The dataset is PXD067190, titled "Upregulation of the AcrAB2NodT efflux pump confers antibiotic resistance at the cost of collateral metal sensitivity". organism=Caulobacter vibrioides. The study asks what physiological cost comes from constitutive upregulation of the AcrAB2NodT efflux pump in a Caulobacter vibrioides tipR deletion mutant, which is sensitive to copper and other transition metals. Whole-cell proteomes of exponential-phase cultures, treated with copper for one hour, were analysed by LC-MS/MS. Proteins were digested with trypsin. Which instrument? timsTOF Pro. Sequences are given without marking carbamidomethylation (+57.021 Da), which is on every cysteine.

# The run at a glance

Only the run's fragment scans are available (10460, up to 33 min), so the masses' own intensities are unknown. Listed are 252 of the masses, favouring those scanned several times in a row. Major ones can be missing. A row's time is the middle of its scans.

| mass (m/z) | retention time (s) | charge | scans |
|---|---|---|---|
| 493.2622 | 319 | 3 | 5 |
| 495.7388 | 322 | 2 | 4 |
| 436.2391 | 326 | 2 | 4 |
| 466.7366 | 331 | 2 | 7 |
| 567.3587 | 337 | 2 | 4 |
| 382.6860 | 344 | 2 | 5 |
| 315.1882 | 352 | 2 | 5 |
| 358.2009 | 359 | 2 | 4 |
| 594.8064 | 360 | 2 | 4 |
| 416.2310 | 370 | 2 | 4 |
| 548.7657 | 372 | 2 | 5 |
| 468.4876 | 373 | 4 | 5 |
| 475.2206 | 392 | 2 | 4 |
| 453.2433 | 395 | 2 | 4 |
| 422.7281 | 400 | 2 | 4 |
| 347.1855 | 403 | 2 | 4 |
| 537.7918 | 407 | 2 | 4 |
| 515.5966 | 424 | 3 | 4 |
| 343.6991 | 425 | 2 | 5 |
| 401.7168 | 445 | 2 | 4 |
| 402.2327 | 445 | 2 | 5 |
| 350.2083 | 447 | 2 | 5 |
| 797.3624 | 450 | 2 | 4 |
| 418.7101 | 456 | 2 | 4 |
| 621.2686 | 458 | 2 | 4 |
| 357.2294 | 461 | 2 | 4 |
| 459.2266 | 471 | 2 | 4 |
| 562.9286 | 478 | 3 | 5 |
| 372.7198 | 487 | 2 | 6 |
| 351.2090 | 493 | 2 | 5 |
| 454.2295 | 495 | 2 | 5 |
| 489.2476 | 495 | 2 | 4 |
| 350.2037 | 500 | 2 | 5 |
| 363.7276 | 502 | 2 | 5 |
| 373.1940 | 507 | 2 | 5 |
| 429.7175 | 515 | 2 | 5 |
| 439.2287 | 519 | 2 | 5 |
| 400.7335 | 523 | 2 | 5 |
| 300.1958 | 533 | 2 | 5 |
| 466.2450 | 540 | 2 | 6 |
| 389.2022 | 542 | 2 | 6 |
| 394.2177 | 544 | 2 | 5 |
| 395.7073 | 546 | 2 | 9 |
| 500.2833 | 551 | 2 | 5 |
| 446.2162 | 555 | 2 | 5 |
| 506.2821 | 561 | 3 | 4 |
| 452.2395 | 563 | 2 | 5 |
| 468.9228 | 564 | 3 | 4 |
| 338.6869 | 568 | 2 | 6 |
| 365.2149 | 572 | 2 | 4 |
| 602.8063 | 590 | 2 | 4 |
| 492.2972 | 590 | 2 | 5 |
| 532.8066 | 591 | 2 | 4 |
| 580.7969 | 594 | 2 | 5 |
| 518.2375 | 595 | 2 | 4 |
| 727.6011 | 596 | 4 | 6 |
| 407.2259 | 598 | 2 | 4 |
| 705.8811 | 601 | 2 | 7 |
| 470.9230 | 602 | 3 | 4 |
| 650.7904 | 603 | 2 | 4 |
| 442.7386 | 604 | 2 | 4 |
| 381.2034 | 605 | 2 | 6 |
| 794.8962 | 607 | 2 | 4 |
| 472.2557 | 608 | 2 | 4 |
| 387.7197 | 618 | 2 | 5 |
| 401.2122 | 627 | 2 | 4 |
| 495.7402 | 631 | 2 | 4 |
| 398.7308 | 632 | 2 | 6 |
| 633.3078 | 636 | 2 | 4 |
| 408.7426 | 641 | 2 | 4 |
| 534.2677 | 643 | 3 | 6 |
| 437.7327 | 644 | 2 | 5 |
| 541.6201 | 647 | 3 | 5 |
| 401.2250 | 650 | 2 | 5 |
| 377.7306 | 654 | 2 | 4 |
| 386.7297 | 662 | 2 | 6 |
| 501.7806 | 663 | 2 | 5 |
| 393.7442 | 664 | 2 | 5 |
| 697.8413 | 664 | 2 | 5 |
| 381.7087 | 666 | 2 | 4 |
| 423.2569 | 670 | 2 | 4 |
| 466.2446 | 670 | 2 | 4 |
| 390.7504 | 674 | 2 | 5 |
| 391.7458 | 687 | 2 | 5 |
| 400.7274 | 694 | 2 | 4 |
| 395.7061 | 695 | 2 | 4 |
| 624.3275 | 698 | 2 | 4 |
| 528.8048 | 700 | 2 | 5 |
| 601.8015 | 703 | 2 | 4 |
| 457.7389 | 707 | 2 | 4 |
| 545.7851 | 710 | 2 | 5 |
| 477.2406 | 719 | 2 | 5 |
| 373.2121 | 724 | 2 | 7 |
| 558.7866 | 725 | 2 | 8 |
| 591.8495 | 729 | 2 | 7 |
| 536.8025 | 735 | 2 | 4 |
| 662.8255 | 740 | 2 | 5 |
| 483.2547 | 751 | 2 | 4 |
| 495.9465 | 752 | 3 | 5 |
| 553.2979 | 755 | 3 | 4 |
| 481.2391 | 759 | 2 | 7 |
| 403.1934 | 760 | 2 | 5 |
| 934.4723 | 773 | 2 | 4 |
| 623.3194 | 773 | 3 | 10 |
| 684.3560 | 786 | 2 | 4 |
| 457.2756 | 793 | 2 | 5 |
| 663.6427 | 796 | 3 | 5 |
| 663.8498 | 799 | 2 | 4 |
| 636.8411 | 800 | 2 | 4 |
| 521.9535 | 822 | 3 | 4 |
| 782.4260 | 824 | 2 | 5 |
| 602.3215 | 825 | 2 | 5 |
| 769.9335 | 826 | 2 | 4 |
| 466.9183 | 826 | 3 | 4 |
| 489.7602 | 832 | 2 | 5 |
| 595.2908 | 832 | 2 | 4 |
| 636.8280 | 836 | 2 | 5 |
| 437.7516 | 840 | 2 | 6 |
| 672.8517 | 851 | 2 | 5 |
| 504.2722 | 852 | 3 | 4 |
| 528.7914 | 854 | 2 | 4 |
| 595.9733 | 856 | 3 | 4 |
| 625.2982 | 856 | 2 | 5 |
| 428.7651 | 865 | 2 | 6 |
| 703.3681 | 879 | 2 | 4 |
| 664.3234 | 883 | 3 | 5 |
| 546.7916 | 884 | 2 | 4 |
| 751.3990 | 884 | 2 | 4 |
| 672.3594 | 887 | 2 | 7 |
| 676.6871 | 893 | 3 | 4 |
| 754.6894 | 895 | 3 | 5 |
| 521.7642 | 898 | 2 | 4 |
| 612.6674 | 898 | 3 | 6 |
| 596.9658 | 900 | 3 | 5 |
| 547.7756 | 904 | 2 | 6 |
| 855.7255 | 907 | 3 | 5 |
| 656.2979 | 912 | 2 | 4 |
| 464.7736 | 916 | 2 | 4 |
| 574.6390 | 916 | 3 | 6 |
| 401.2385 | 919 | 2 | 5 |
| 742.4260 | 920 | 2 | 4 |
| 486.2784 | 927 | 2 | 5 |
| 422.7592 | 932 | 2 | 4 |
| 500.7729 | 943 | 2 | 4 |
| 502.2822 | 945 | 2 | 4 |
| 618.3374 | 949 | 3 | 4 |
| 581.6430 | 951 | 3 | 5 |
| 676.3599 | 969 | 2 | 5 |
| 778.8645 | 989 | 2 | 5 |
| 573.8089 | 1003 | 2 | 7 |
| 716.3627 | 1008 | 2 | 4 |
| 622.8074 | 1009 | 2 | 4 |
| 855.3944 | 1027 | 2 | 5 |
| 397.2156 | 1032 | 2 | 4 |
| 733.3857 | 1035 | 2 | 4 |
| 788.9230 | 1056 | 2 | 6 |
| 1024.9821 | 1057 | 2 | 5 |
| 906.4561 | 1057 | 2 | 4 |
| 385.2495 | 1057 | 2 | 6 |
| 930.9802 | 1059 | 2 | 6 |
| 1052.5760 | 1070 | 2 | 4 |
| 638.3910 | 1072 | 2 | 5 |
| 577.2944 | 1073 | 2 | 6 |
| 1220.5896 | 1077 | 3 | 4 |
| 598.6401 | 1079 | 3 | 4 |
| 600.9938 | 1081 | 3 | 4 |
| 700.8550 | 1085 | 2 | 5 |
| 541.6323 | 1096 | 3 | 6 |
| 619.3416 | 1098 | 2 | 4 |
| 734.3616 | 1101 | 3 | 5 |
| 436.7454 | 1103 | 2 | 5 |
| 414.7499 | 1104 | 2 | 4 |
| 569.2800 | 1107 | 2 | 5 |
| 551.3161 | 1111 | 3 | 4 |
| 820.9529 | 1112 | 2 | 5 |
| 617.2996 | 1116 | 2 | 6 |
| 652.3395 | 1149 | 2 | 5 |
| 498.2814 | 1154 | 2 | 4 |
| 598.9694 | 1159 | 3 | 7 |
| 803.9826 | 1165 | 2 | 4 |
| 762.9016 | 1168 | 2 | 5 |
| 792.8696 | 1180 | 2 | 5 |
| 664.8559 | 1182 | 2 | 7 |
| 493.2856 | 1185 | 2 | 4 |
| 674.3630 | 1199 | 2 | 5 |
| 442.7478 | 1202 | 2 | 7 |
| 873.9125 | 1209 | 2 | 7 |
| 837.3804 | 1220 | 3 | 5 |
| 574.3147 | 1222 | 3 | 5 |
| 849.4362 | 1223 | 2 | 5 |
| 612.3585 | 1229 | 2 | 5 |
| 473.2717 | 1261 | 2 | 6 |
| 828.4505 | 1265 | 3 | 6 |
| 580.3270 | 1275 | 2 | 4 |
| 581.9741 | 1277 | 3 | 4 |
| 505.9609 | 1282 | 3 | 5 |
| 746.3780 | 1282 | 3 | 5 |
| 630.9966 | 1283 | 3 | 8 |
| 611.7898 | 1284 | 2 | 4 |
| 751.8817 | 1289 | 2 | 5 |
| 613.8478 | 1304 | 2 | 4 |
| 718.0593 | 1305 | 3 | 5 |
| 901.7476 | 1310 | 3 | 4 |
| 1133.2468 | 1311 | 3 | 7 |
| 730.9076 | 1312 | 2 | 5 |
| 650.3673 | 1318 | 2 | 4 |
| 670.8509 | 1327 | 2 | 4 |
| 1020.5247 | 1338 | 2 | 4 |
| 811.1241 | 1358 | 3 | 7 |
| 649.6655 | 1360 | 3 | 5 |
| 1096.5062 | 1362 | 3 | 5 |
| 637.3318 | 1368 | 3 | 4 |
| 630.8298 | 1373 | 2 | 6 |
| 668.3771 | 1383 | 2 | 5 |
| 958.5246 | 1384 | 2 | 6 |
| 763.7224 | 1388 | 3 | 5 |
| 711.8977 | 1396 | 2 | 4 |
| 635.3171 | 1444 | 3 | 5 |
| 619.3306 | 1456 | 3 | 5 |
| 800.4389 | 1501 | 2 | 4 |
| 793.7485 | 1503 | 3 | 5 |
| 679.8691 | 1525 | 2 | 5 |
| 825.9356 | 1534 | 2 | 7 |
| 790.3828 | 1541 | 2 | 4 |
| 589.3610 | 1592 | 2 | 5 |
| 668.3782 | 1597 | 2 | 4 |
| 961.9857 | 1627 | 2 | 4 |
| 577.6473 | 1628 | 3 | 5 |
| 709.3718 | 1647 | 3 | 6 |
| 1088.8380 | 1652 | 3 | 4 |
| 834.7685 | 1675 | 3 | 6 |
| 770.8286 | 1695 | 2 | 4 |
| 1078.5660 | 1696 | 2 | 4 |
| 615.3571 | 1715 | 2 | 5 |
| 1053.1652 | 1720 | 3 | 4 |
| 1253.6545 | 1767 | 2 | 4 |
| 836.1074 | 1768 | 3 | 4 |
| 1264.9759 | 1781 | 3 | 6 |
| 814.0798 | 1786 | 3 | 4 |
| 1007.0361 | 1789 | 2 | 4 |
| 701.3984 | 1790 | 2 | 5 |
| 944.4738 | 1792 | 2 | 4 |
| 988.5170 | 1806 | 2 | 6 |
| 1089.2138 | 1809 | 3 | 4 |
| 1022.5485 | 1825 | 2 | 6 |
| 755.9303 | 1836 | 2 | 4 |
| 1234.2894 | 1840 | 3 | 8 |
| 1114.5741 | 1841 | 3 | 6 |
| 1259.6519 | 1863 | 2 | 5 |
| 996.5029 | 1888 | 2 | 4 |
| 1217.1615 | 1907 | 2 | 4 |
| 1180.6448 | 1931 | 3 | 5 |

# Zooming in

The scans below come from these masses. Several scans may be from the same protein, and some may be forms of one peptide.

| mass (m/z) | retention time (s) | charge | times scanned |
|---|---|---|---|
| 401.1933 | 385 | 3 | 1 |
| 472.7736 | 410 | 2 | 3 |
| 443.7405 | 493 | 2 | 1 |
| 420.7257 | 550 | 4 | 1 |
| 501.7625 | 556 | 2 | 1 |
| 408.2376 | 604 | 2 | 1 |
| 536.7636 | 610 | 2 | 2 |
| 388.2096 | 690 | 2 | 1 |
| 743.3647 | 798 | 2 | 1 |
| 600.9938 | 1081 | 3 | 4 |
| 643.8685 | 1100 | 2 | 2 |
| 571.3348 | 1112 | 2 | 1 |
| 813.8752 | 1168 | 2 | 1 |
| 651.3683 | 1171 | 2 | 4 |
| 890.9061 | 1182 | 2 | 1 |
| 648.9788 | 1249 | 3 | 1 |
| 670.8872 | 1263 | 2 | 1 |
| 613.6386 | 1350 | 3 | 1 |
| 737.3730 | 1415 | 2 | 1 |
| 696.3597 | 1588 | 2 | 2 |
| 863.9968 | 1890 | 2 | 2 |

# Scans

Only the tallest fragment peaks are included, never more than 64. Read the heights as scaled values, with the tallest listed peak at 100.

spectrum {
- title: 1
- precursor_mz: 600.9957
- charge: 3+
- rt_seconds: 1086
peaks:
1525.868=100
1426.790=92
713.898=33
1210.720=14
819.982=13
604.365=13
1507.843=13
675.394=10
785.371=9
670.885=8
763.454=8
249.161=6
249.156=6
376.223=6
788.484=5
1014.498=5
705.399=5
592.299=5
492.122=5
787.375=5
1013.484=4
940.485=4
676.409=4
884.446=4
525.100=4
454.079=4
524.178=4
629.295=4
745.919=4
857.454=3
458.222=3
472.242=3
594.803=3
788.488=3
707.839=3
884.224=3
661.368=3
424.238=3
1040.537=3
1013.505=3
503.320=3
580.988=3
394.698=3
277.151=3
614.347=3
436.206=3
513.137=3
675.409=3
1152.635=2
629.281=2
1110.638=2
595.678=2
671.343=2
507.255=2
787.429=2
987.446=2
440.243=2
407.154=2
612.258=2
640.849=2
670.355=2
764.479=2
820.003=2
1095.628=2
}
Hits:
* VEDREVGVEIATGVTVK [0.90]
Matched peaks: y6 = 604.365; b7 = 785.371; b9 = 1013.484; b8 = 884.446; b5 = 629.295; y8 = 788.488; y5 = 503.320; y7 = 675.409; b9 2+ = 507.255; b5-NH3 = 612.258

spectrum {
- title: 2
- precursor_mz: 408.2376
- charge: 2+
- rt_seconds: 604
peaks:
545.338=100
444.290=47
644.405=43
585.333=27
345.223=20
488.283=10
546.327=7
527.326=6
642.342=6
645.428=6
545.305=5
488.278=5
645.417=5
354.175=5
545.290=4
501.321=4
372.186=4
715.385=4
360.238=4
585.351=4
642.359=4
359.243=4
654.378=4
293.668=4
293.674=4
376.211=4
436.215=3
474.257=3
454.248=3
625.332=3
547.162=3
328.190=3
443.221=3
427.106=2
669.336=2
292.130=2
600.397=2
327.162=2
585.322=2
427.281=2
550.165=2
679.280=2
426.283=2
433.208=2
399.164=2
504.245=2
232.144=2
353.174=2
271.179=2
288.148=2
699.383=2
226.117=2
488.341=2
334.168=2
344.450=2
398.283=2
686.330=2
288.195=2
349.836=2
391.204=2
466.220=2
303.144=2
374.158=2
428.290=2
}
Hits:
* GNVTVIGR [0.99]
Matched peaks: y5 = 545.338; y4 = 444.290; y6 = 644.405; y3 = 345.223; y5-H2O = 527.326; b4-H2O = 354.175; b4 = 372.186; y4-H2O = 426.283

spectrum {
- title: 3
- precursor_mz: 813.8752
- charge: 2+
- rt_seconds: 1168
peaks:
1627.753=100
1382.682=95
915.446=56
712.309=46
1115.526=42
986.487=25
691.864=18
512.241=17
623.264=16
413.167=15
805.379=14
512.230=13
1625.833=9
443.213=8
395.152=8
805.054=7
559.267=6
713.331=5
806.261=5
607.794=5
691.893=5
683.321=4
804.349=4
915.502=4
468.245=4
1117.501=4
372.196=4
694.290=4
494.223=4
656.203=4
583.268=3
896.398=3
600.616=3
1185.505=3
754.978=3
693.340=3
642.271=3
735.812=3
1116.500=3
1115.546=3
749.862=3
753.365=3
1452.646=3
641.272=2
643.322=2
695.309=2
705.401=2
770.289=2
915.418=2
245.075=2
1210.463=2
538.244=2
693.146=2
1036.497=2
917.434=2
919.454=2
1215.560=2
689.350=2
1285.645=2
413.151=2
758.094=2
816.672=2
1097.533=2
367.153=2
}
Hits:
* EDPAVEAPEFVHMR [0.99]
Matched peaks: y12 = 1382.682; y7 = 915.446; b7 = 712.309; y9 = 1115.526; y8 = 986.487; b6-H2O = 623.264; b4 = 413.167; p-NH3 2+ = 805.379; b5 = 512.230; y3 = 443.213; b4-H2O = 395.152; y10 2+ = 607.794; y12-NH3 2+ = 683.321; PAVEA internal = 468.245; b5-H2O = 494.223; b13 = 1452.646; b6 = 641.272; y11 2+ = 643.322; b2 = 245.075; y5 = 689.350; y11 = 1285.645; y9-H2O = 1097.533

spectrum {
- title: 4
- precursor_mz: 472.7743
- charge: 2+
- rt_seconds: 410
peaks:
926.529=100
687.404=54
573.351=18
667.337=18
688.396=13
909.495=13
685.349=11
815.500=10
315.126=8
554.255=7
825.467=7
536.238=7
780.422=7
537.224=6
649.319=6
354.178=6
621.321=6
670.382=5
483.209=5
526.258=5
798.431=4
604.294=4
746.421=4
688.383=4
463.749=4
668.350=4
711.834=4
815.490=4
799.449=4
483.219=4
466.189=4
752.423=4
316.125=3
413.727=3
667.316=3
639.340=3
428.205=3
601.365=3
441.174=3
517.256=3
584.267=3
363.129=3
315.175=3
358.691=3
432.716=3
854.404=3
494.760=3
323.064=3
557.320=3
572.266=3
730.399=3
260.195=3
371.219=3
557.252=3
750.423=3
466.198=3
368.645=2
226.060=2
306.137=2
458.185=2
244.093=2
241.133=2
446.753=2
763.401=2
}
Hits:
* EKNEAILK [0.99]
Matched peaks: y6 = 687.404; y5 = 573.351; b6-H2O = 667.337; b6 = 685.349; y7 = 815.500; NEA internal = 315.126; b5-H2O = 554.255; b7-H2O = 780.422; b3-H2O = 354.178; y6-NH3 = 670.382; b7 = 798.431; b4-H2O = 483.219; b5 = 572.266; y2 = 260.195

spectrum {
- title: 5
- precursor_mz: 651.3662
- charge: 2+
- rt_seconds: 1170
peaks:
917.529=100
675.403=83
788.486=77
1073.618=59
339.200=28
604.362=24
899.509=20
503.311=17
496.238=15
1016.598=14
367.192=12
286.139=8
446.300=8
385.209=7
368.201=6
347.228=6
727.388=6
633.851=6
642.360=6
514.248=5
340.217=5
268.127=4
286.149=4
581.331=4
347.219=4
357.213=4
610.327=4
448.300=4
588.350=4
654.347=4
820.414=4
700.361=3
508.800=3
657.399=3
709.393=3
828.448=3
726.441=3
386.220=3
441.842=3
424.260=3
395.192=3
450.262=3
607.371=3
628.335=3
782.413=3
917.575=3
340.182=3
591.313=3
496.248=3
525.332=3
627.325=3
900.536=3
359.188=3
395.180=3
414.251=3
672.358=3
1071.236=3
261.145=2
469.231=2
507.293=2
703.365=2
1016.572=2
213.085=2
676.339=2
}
Compared with scan 1, this peptide measures about 499.25 Da lighter. Shared peaks include scan 1's y5, y6, y7 and y8. Shifted by that mass: that scan's b8 to 385.209 (b4 here), b9 to 514.248 (b5 here).
Hits:
* EVGVEIATGVTVK [0.99]
Matched peaks: y9 = 917.529; y7 = 675.403; y8 = 788.486; y11 = 1073.618; y6 = 604.362; y9-H2O = 899.509; y5 = 503.311; b5-H2O = 496.238; y10 = 1016.598; b4-H2O = 367.192; b3 = 286.139; y4 = 446.300; b4 = 385.209; y3 = 347.228; p-H2O 2+ = 642.360; b5 = 514.248; b3-H2O = 268.127; a4 = 357.213; y10 2+ = 508.800; y7-H2O = 657.399; y9-H2O 2+ = 450.262; b6 = 627.325

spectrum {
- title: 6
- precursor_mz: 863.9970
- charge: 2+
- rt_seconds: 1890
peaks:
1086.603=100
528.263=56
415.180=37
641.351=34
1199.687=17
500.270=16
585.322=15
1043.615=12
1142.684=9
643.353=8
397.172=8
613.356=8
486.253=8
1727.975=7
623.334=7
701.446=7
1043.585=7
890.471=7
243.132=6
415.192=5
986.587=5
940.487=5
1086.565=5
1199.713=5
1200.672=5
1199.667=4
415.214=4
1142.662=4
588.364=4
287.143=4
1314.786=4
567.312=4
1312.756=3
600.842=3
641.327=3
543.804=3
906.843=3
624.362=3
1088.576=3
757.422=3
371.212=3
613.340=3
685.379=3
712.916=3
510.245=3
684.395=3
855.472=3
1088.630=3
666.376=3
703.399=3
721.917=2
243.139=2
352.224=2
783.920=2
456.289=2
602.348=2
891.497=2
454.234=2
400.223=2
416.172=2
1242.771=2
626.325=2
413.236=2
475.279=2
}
Hits:
* TLAEAVVGADVLLGLSAK [0.90]
Matched peaks: b6 = 585.322; y11 = 1043.615; y12 = 1142.684; b5 = 486.253; y7 = 701.446; y10 = 986.587; b4 = 415.214; y6 = 588.364; b6-H2O = 567.312; y15-NH3 2+ = 712.916; b7 = 684.395; p-NH3 2+ = 855.472; b7-H2O = 666.376; y5 = 475.279

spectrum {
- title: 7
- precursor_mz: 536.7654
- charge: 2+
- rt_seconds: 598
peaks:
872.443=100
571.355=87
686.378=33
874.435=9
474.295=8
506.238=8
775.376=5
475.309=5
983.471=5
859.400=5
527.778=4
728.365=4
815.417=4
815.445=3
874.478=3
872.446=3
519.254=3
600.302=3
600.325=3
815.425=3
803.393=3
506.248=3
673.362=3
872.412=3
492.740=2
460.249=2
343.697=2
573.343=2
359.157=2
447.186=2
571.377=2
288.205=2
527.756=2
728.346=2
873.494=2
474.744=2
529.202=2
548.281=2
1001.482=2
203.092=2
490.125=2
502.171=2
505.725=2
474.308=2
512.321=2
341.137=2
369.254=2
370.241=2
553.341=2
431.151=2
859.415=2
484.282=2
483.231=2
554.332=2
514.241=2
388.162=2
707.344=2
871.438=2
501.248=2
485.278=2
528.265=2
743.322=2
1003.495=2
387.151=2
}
Hits:
* AEGEDPSVIR [0.99]
Matched peaks: y5 = 571.355; y6 = 686.378; y9-H2O = 983.471; y8 = 872.446; y7 = 815.425; y9-NH3 2+ = 492.740; y6 2+ = 343.697; a4 = 359.157; y2 = 288.205; p-H2O 2+ = 527.756; y9 = 1001.482; b5 = 502.171; y4 = 474.308; y3-NH3 = 370.241; y5-H2O = 553.341; y5-NH3 = 554.332; y9 2+ = 501.248; b4 = 387.151

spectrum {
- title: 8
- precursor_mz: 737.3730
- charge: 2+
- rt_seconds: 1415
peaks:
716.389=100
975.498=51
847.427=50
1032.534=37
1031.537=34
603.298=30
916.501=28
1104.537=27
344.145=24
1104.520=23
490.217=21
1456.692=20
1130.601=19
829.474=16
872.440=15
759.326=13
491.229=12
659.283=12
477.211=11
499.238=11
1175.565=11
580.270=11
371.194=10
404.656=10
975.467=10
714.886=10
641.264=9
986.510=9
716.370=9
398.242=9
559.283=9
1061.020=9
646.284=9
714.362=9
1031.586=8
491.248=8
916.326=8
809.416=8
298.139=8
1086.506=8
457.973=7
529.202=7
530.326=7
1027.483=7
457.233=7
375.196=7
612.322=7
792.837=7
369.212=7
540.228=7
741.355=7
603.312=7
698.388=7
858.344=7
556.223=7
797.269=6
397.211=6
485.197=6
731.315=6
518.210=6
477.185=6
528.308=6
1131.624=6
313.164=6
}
Hits:
* VDEVDSILIDEAR [0.99]
Matched peaks: y6 = 716.389; y9 13C = 1032.534; y9 = 1031.537; y8 = 916.501; b3 = 344.145; y4 = 490.217; y10 = 1130.601; y7 = 829.474; y3 = 375.196; b5-H2O = 540.228; y5 = 603.312; y6-H2O = 698.388

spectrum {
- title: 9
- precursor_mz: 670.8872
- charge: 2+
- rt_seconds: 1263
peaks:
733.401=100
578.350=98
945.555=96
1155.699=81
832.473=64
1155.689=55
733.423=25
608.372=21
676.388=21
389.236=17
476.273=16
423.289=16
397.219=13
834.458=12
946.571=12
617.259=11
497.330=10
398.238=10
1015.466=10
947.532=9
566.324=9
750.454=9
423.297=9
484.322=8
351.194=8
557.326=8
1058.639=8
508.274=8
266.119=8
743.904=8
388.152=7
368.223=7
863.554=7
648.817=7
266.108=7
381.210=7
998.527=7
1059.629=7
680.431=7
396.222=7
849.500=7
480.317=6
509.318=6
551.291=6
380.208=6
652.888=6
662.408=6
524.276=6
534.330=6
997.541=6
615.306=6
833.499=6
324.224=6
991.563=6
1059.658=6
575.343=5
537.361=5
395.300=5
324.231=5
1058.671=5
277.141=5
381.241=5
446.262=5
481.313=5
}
Hits:
* GQPILVGTVSIEK [0.99]
Matched peaks: y7 = 733.401; y11 2+ = 578.350; y9 = 945.555; y11 = 1155.699; y8 = 832.473; b6 = 608.372; y6 = 676.388; y3 = 389.236; y4 = 476.273; PILV internal = 423.297; y5-H2O = 557.326; y10 = 1058.639; b3-NH3 = 266.108; b4 = 396.222; PILVG internal = 480.317; PIL internal = 324.224; y5 = 575.343

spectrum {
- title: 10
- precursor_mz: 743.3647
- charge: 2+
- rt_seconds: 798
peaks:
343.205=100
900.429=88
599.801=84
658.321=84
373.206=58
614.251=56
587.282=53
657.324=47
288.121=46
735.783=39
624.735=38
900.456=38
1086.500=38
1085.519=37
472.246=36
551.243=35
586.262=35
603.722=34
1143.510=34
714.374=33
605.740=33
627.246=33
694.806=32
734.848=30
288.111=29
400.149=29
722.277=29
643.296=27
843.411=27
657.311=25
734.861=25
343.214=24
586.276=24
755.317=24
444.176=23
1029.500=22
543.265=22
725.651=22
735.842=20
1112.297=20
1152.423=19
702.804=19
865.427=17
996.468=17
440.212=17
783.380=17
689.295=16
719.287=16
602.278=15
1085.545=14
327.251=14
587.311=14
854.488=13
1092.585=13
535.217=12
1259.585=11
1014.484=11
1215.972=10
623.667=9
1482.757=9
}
Hits:
* TADLGQGEEIEPAR [0.99]
Matched peaks: y3 = 343.205; y8 = 900.429; y11 2+ = 599.801; y12 2+ = 657.324; b3 = 288.121; y10 = 1085.519; y4 = 472.246; b11 = 1143.510; y6 = 714.374; p-NH3 2+ = 734.848; b7 = 643.296; y7 = 843.411; b6 = 586.276; b8-NH3 = 755.317; y10 2+ = 543.265; b10-H2O = 996.468; b5-H2O = 440.212; b10 = 1014.484

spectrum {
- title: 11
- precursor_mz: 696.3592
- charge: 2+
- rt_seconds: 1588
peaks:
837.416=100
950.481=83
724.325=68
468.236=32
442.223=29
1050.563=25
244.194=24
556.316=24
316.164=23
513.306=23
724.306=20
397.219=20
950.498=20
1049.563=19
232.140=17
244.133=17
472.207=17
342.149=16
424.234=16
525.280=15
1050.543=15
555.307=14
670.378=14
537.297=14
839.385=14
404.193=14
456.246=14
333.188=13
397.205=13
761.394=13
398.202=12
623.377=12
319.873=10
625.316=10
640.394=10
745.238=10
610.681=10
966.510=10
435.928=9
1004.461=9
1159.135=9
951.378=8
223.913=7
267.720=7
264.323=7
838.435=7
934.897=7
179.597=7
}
Hits:
* GGEVVLIDEFTGR [0.99]
Matched peaks: y7 = 837.416; y6 = 724.325; b5 = 442.223; y9 13C = 1050.563; y3-NH3 = 316.164; y8 = 950.498; y9 = 1049.563; y2 = 232.140; y9 2+ = 525.280; b6 = 555.307; b6-H2O = 537.297; y3 = 333.188

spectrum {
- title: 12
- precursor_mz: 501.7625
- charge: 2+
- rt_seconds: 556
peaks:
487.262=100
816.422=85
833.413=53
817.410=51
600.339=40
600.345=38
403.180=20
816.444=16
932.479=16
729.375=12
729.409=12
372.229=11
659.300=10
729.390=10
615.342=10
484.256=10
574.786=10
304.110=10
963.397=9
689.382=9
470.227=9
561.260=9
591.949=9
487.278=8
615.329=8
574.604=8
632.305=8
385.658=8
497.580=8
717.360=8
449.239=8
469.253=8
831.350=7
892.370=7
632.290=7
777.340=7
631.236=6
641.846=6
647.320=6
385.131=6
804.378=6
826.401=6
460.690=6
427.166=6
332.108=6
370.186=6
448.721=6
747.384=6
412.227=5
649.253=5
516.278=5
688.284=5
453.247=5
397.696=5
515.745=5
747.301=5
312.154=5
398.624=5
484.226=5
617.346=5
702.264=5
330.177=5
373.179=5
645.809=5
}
Hits:
* SVSEIPTNR [0.99]
Matched peaks: y4 = 487.262; y7 = 816.422; y5 = 600.345; b4 = 403.180; y6 = 729.390; y8-H2O 2+ = 449.239; y4-H2O = 469.253; y3-NH3 = 373.179

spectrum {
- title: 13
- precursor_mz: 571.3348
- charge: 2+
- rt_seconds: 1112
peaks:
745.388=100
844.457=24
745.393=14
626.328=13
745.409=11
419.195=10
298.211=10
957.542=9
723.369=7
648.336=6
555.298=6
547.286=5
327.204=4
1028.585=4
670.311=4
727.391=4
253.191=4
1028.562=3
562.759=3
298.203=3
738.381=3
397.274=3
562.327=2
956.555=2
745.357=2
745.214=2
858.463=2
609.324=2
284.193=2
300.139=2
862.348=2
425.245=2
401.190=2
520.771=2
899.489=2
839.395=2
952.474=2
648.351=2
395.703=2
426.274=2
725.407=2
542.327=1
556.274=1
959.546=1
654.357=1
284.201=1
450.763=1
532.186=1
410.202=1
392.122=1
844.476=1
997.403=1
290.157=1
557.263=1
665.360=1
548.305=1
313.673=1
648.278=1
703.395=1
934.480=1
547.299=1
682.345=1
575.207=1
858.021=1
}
Hits:
* IAIVPTKPMAT [0.99]
Matched peaks: y8 = 844.457; y7 = 745.393; PTKPMA internal = 626.328; y4 = 419.195; b3 = 298.211; y9 = 957.542; y6 = 648.336; PTKPM internal = 555.298; y5 = 547.286; PTK internal = 327.204; y10 = 1028.585; b4 = 397.274; p-H2O 2+ = 562.327; PMA internal = 300.139; y4-H2O = 401.190

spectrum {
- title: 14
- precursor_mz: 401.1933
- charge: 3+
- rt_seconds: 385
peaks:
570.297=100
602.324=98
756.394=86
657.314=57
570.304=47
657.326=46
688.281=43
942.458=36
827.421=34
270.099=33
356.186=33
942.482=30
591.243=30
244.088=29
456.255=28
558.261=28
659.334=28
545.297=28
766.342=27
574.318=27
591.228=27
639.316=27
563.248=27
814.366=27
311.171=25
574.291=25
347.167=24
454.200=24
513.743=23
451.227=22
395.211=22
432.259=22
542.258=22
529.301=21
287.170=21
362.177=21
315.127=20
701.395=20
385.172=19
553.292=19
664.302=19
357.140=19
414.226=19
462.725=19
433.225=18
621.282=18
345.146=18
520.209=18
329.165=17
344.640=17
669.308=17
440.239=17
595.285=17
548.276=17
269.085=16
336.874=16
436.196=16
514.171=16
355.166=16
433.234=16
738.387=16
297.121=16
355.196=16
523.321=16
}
Hits:
* MGADAVSHGATGK [0.99]
Matched peaks: y6 = 570.297; y8 = 756.394; y7 = 657.326; y10 = 942.458; y9 = 827.421; y7-H2O = 639.316; y3-H2O = 287.170; GADA internal = 315.127; b8 2+ = 385.172; y9 2+ = 414.226; y10-H2O 2+ = 462.725; y7 2+ = 329.165; y5 = 433.234; y8-H2O = 738.387

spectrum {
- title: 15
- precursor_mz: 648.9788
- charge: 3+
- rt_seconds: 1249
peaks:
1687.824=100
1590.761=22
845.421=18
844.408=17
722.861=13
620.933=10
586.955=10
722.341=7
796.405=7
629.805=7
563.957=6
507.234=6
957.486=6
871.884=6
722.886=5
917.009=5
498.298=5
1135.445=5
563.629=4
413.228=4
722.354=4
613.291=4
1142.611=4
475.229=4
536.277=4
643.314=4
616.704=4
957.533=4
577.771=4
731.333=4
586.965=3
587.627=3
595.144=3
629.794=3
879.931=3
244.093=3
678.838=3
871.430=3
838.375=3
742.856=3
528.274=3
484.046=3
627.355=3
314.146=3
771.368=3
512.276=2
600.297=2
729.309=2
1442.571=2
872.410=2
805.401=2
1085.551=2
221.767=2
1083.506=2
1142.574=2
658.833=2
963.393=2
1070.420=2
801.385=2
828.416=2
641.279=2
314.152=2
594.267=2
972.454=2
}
Hits:
* GEAPFSVDANLLHSSSEGK [0.99]
Matched peaks: y16 = 1687.824; y15 = 1590.761; y8 = 844.408; y17 3+ = 586.955; y5 = 507.234; y9 = 957.486; y14 2+ = 722.354; y10 2+ = 536.277; p-NH3 3+ = 643.314; y7 = 731.333; y17 2+ = 879.931; y13 2+ = 678.838; y17-NH3 2+ = 871.430; b11-H2O = 1083.506; y11 = 1142.574; y6 = 594.267

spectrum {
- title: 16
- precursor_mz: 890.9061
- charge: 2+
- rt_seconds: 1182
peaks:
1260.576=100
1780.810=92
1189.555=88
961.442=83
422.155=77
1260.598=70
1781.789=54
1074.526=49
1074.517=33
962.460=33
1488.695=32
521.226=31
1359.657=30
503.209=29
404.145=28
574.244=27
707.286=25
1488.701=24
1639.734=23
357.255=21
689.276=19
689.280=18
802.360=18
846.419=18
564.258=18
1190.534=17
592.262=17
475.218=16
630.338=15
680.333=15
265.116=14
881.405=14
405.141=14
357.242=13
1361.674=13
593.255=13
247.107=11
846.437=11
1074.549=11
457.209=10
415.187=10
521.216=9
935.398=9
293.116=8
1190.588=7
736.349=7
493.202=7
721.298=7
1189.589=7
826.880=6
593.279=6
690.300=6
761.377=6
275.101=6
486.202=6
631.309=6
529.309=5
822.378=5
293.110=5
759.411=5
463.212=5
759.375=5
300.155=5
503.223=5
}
Hits:
* EYEVADIDSETGDPIK [0.99]
Matched peaks: p = 1780.810; y11 = 1189.555; y9 = 961.442; b3 = 422.155; y12 = 1260.598; y10 = 1074.526; b4 = 521.226; y13 = 1359.657; b4-H2O = 503.209; b3-H2O = 404.145; b5-H2O = 574.244; b6 = 707.286; y14 = 1488.701; y3 = 357.255; b6-H2O = 689.276; b7-H2O = 802.360; y8 = 846.419; b5 = 592.262; y6 = 630.338; y13 2+ = 680.333; a2 = 265.116; b8 = 935.398; b2 = 293.116; y14-NH3 2+ = 736.349; b2-H2O = 275.101; YE internal = 293.110; y7 = 759.375; EVA internal = 300.155

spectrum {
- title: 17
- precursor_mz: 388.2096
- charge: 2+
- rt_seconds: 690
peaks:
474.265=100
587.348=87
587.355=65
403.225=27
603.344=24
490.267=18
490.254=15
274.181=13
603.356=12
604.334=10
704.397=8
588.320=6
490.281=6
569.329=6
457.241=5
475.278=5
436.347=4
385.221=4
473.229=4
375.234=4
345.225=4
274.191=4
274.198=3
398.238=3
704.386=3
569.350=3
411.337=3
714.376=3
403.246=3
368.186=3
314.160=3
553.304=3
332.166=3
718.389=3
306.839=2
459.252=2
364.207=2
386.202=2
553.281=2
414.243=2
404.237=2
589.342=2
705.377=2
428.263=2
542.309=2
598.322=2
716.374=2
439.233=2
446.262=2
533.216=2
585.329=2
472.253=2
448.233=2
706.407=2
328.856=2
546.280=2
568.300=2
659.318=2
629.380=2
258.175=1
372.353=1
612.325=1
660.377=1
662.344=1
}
Hits:
* GMIAEVR [0.99]
Matched peaks: y4 = 474.265; y5 = 587.348; y3 = 403.225; y4-NH3 = 457.241; y3-H2O = 385.221; y6 = 718.389; y3-NH3 = 386.202

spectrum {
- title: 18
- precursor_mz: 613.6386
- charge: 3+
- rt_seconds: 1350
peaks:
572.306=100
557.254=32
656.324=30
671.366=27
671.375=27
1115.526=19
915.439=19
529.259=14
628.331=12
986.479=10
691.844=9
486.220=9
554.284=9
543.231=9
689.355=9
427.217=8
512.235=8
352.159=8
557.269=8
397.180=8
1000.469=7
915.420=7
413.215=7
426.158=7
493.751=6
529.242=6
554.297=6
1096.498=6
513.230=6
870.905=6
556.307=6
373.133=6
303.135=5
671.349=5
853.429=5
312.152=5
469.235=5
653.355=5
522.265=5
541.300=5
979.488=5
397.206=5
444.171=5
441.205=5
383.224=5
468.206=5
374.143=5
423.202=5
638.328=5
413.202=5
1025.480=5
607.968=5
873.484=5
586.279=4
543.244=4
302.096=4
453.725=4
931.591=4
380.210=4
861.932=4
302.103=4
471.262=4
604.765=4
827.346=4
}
Compared with scan 3, this peptide measures about 212.16 Da heavier. The peaks in common include that scan's y5, y7, y8 and y9. Shifted by that mass: scan 3's b6 to 853.429 (b8 here).
Hits:
* VLEDPAVEAPEFVHMR [0.90]
Matched peaks: y9 = 1115.526; y7 = 915.439; y8 = 986.479; y12 2+ = 691.844; b5 = 554.284; y5 = 689.355; y8 2+ = 493.751; b8 = 853.429; p-NH3 3+ = 607.968

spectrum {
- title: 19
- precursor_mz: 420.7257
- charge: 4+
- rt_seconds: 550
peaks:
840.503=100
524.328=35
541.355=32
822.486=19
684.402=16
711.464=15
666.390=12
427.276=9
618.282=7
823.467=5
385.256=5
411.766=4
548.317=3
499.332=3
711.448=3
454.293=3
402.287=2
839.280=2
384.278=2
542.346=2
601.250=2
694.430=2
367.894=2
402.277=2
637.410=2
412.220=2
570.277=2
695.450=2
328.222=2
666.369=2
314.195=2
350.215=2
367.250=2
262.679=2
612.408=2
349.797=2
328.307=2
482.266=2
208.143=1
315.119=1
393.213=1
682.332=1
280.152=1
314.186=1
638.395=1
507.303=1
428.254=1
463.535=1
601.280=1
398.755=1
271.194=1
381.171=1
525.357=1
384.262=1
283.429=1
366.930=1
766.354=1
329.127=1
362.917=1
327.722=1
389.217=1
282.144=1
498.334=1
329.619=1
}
Hits: no confident match

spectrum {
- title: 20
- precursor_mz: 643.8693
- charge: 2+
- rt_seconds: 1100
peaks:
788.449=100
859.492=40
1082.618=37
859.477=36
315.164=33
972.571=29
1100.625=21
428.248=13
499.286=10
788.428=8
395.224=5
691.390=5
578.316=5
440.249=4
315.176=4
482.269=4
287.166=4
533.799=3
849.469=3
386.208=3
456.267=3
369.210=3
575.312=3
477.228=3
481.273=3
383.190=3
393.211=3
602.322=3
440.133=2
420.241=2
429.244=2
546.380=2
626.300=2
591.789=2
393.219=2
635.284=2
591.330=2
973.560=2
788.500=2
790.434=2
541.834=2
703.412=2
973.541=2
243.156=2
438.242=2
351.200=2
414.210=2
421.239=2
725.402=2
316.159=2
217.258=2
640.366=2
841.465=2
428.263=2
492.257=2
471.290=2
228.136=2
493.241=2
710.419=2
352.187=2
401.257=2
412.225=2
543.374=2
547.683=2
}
Hits:
* SVQIAPLSASVSK [0.99]
Matched peaks: y8 = 788.449; y9 = 859.492; y11-H2O = 1082.618; b3 = 315.164; y10 = 972.571; y11 = 1100.625; b4 = 428.248; b5 = 499.286; y7 = 691.390; y6 = 578.316; a3 = 287.166; b9-H2O = 849.469; y8-NH3 2+ = 386.208; APLS internal = 369.210; b5-H2O = 481.273; y4 = 420.241; y9-H2O 2+ = 421.239; y9-H2O = 841.465; a5 = 471.290

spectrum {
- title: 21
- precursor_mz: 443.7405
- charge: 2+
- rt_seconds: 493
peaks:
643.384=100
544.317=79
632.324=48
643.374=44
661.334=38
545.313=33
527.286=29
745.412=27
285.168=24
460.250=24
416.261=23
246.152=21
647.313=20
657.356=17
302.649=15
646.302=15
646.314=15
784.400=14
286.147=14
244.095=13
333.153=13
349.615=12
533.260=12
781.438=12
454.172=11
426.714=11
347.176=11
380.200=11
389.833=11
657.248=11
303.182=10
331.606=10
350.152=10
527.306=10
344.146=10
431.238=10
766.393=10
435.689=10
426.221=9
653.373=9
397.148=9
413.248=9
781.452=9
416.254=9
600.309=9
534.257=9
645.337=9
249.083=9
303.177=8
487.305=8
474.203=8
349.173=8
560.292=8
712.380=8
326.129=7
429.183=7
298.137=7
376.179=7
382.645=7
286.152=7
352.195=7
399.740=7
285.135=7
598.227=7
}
Hits:
* DQVQLQR [0.95]
Matched peaks: y5 = 643.384; y4 = 544.317; y4-NH3 = 527.286; y2-H2O = 285.168; y3 = 416.261; b2 = 244.095; y2 = 303.177; b3-NH3 = 326.129; y2-NH3 = 286.152

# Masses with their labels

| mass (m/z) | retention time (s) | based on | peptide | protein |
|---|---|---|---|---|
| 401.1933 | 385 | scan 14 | MGADAVSHGATGK | argG |
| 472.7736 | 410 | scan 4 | EKNEAILK | secA |
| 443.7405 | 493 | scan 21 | DQVQLQR | Cytochrome c1 (Q9AAW8) |
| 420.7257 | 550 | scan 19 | unassigned | - |
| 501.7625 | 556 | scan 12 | SVSEIPTNR | secA |
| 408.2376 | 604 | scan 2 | GNVTVIGR | argG |
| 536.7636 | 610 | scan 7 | AEGEDPSVIR | NADP-dependent malic enzyme (Q9A2L2) |
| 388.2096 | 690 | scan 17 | GMIAEVR | Sec translocon accessory complex subunit YajC (Q9A6U1) |
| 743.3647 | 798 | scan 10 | TADLGQGEEIEPAR | argG |
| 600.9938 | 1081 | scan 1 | VEDREVGVEIATGVTVK | Sec translocon accessory complex subunit YajC (Q9A6U1) |
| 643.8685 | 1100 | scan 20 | SVQIAPLSASVSK | NADP-dependent malic enzyme (Q9A2L2) |
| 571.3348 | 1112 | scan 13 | IAIVPTKPMAT | NADP-dependent malic enzyme (Q9A2L2) |
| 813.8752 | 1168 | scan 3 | EDPAVEAPEFVHMR | argG |
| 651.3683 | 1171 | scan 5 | EVGVEIATGVTVK | Sec translocon accessory complex subunit YajC (Q9A6U1) |
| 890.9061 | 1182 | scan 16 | EYEVADIDSETGDPIK | Cytochrome c1 (Q9AAW8) |
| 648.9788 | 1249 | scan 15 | GEAPFSVDANLLHSSSEGK | argG |
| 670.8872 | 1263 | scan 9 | GQPILVGTVSIEK | secA |
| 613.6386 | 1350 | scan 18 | VLEDPAVEAPEFVHMR | argG |
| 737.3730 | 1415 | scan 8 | VDEVDSILIDEAR | secA |
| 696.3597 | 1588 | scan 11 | GGEVVLIDEFTGR | secA |
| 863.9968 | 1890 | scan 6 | TLAEAVVGADVLLGLSAK | NADP-dependent malic enzyme (Q9A2L2) |

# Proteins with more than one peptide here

- Scans 1, 5 and 17: 3 peptides of Sec translocon accessory complex subunit YajC (CC_1992, Q9A6U1). These scans cover residues 64-80 and 84-90 of its 103 residues.
- Scans 2, 3, 10, 14, 15 and 18: 6 peptides of Argininosuccinate synthase (argG, Q9ABU1). These scans cover residues 38-51, 114-126, 178-212 and 354-361 of its 408 residues.
- Scans 4, 8, 9, 11 and 12: 5 peptides of Protein translocase subunit SecA (secA, P0CAW7). These scans cover residues 207-219, 320-332, 398-406, 423-430 and 439-451 of its 923 residues.
- Scans 6, 7, 13 and 20: 4 peptides of NADP-dependent malic enzyme (CC_3549, Q9A2L2). These scans cover residues 31-41, 258-275, 457-466 and 735-747 of its 766 residues.
- Scans 16 and 21: 2 peptides of Cytochrome c1 (CC_0474, Q9AAW8). These scans cover residues 44-50 and 100-115 of its 281 residues.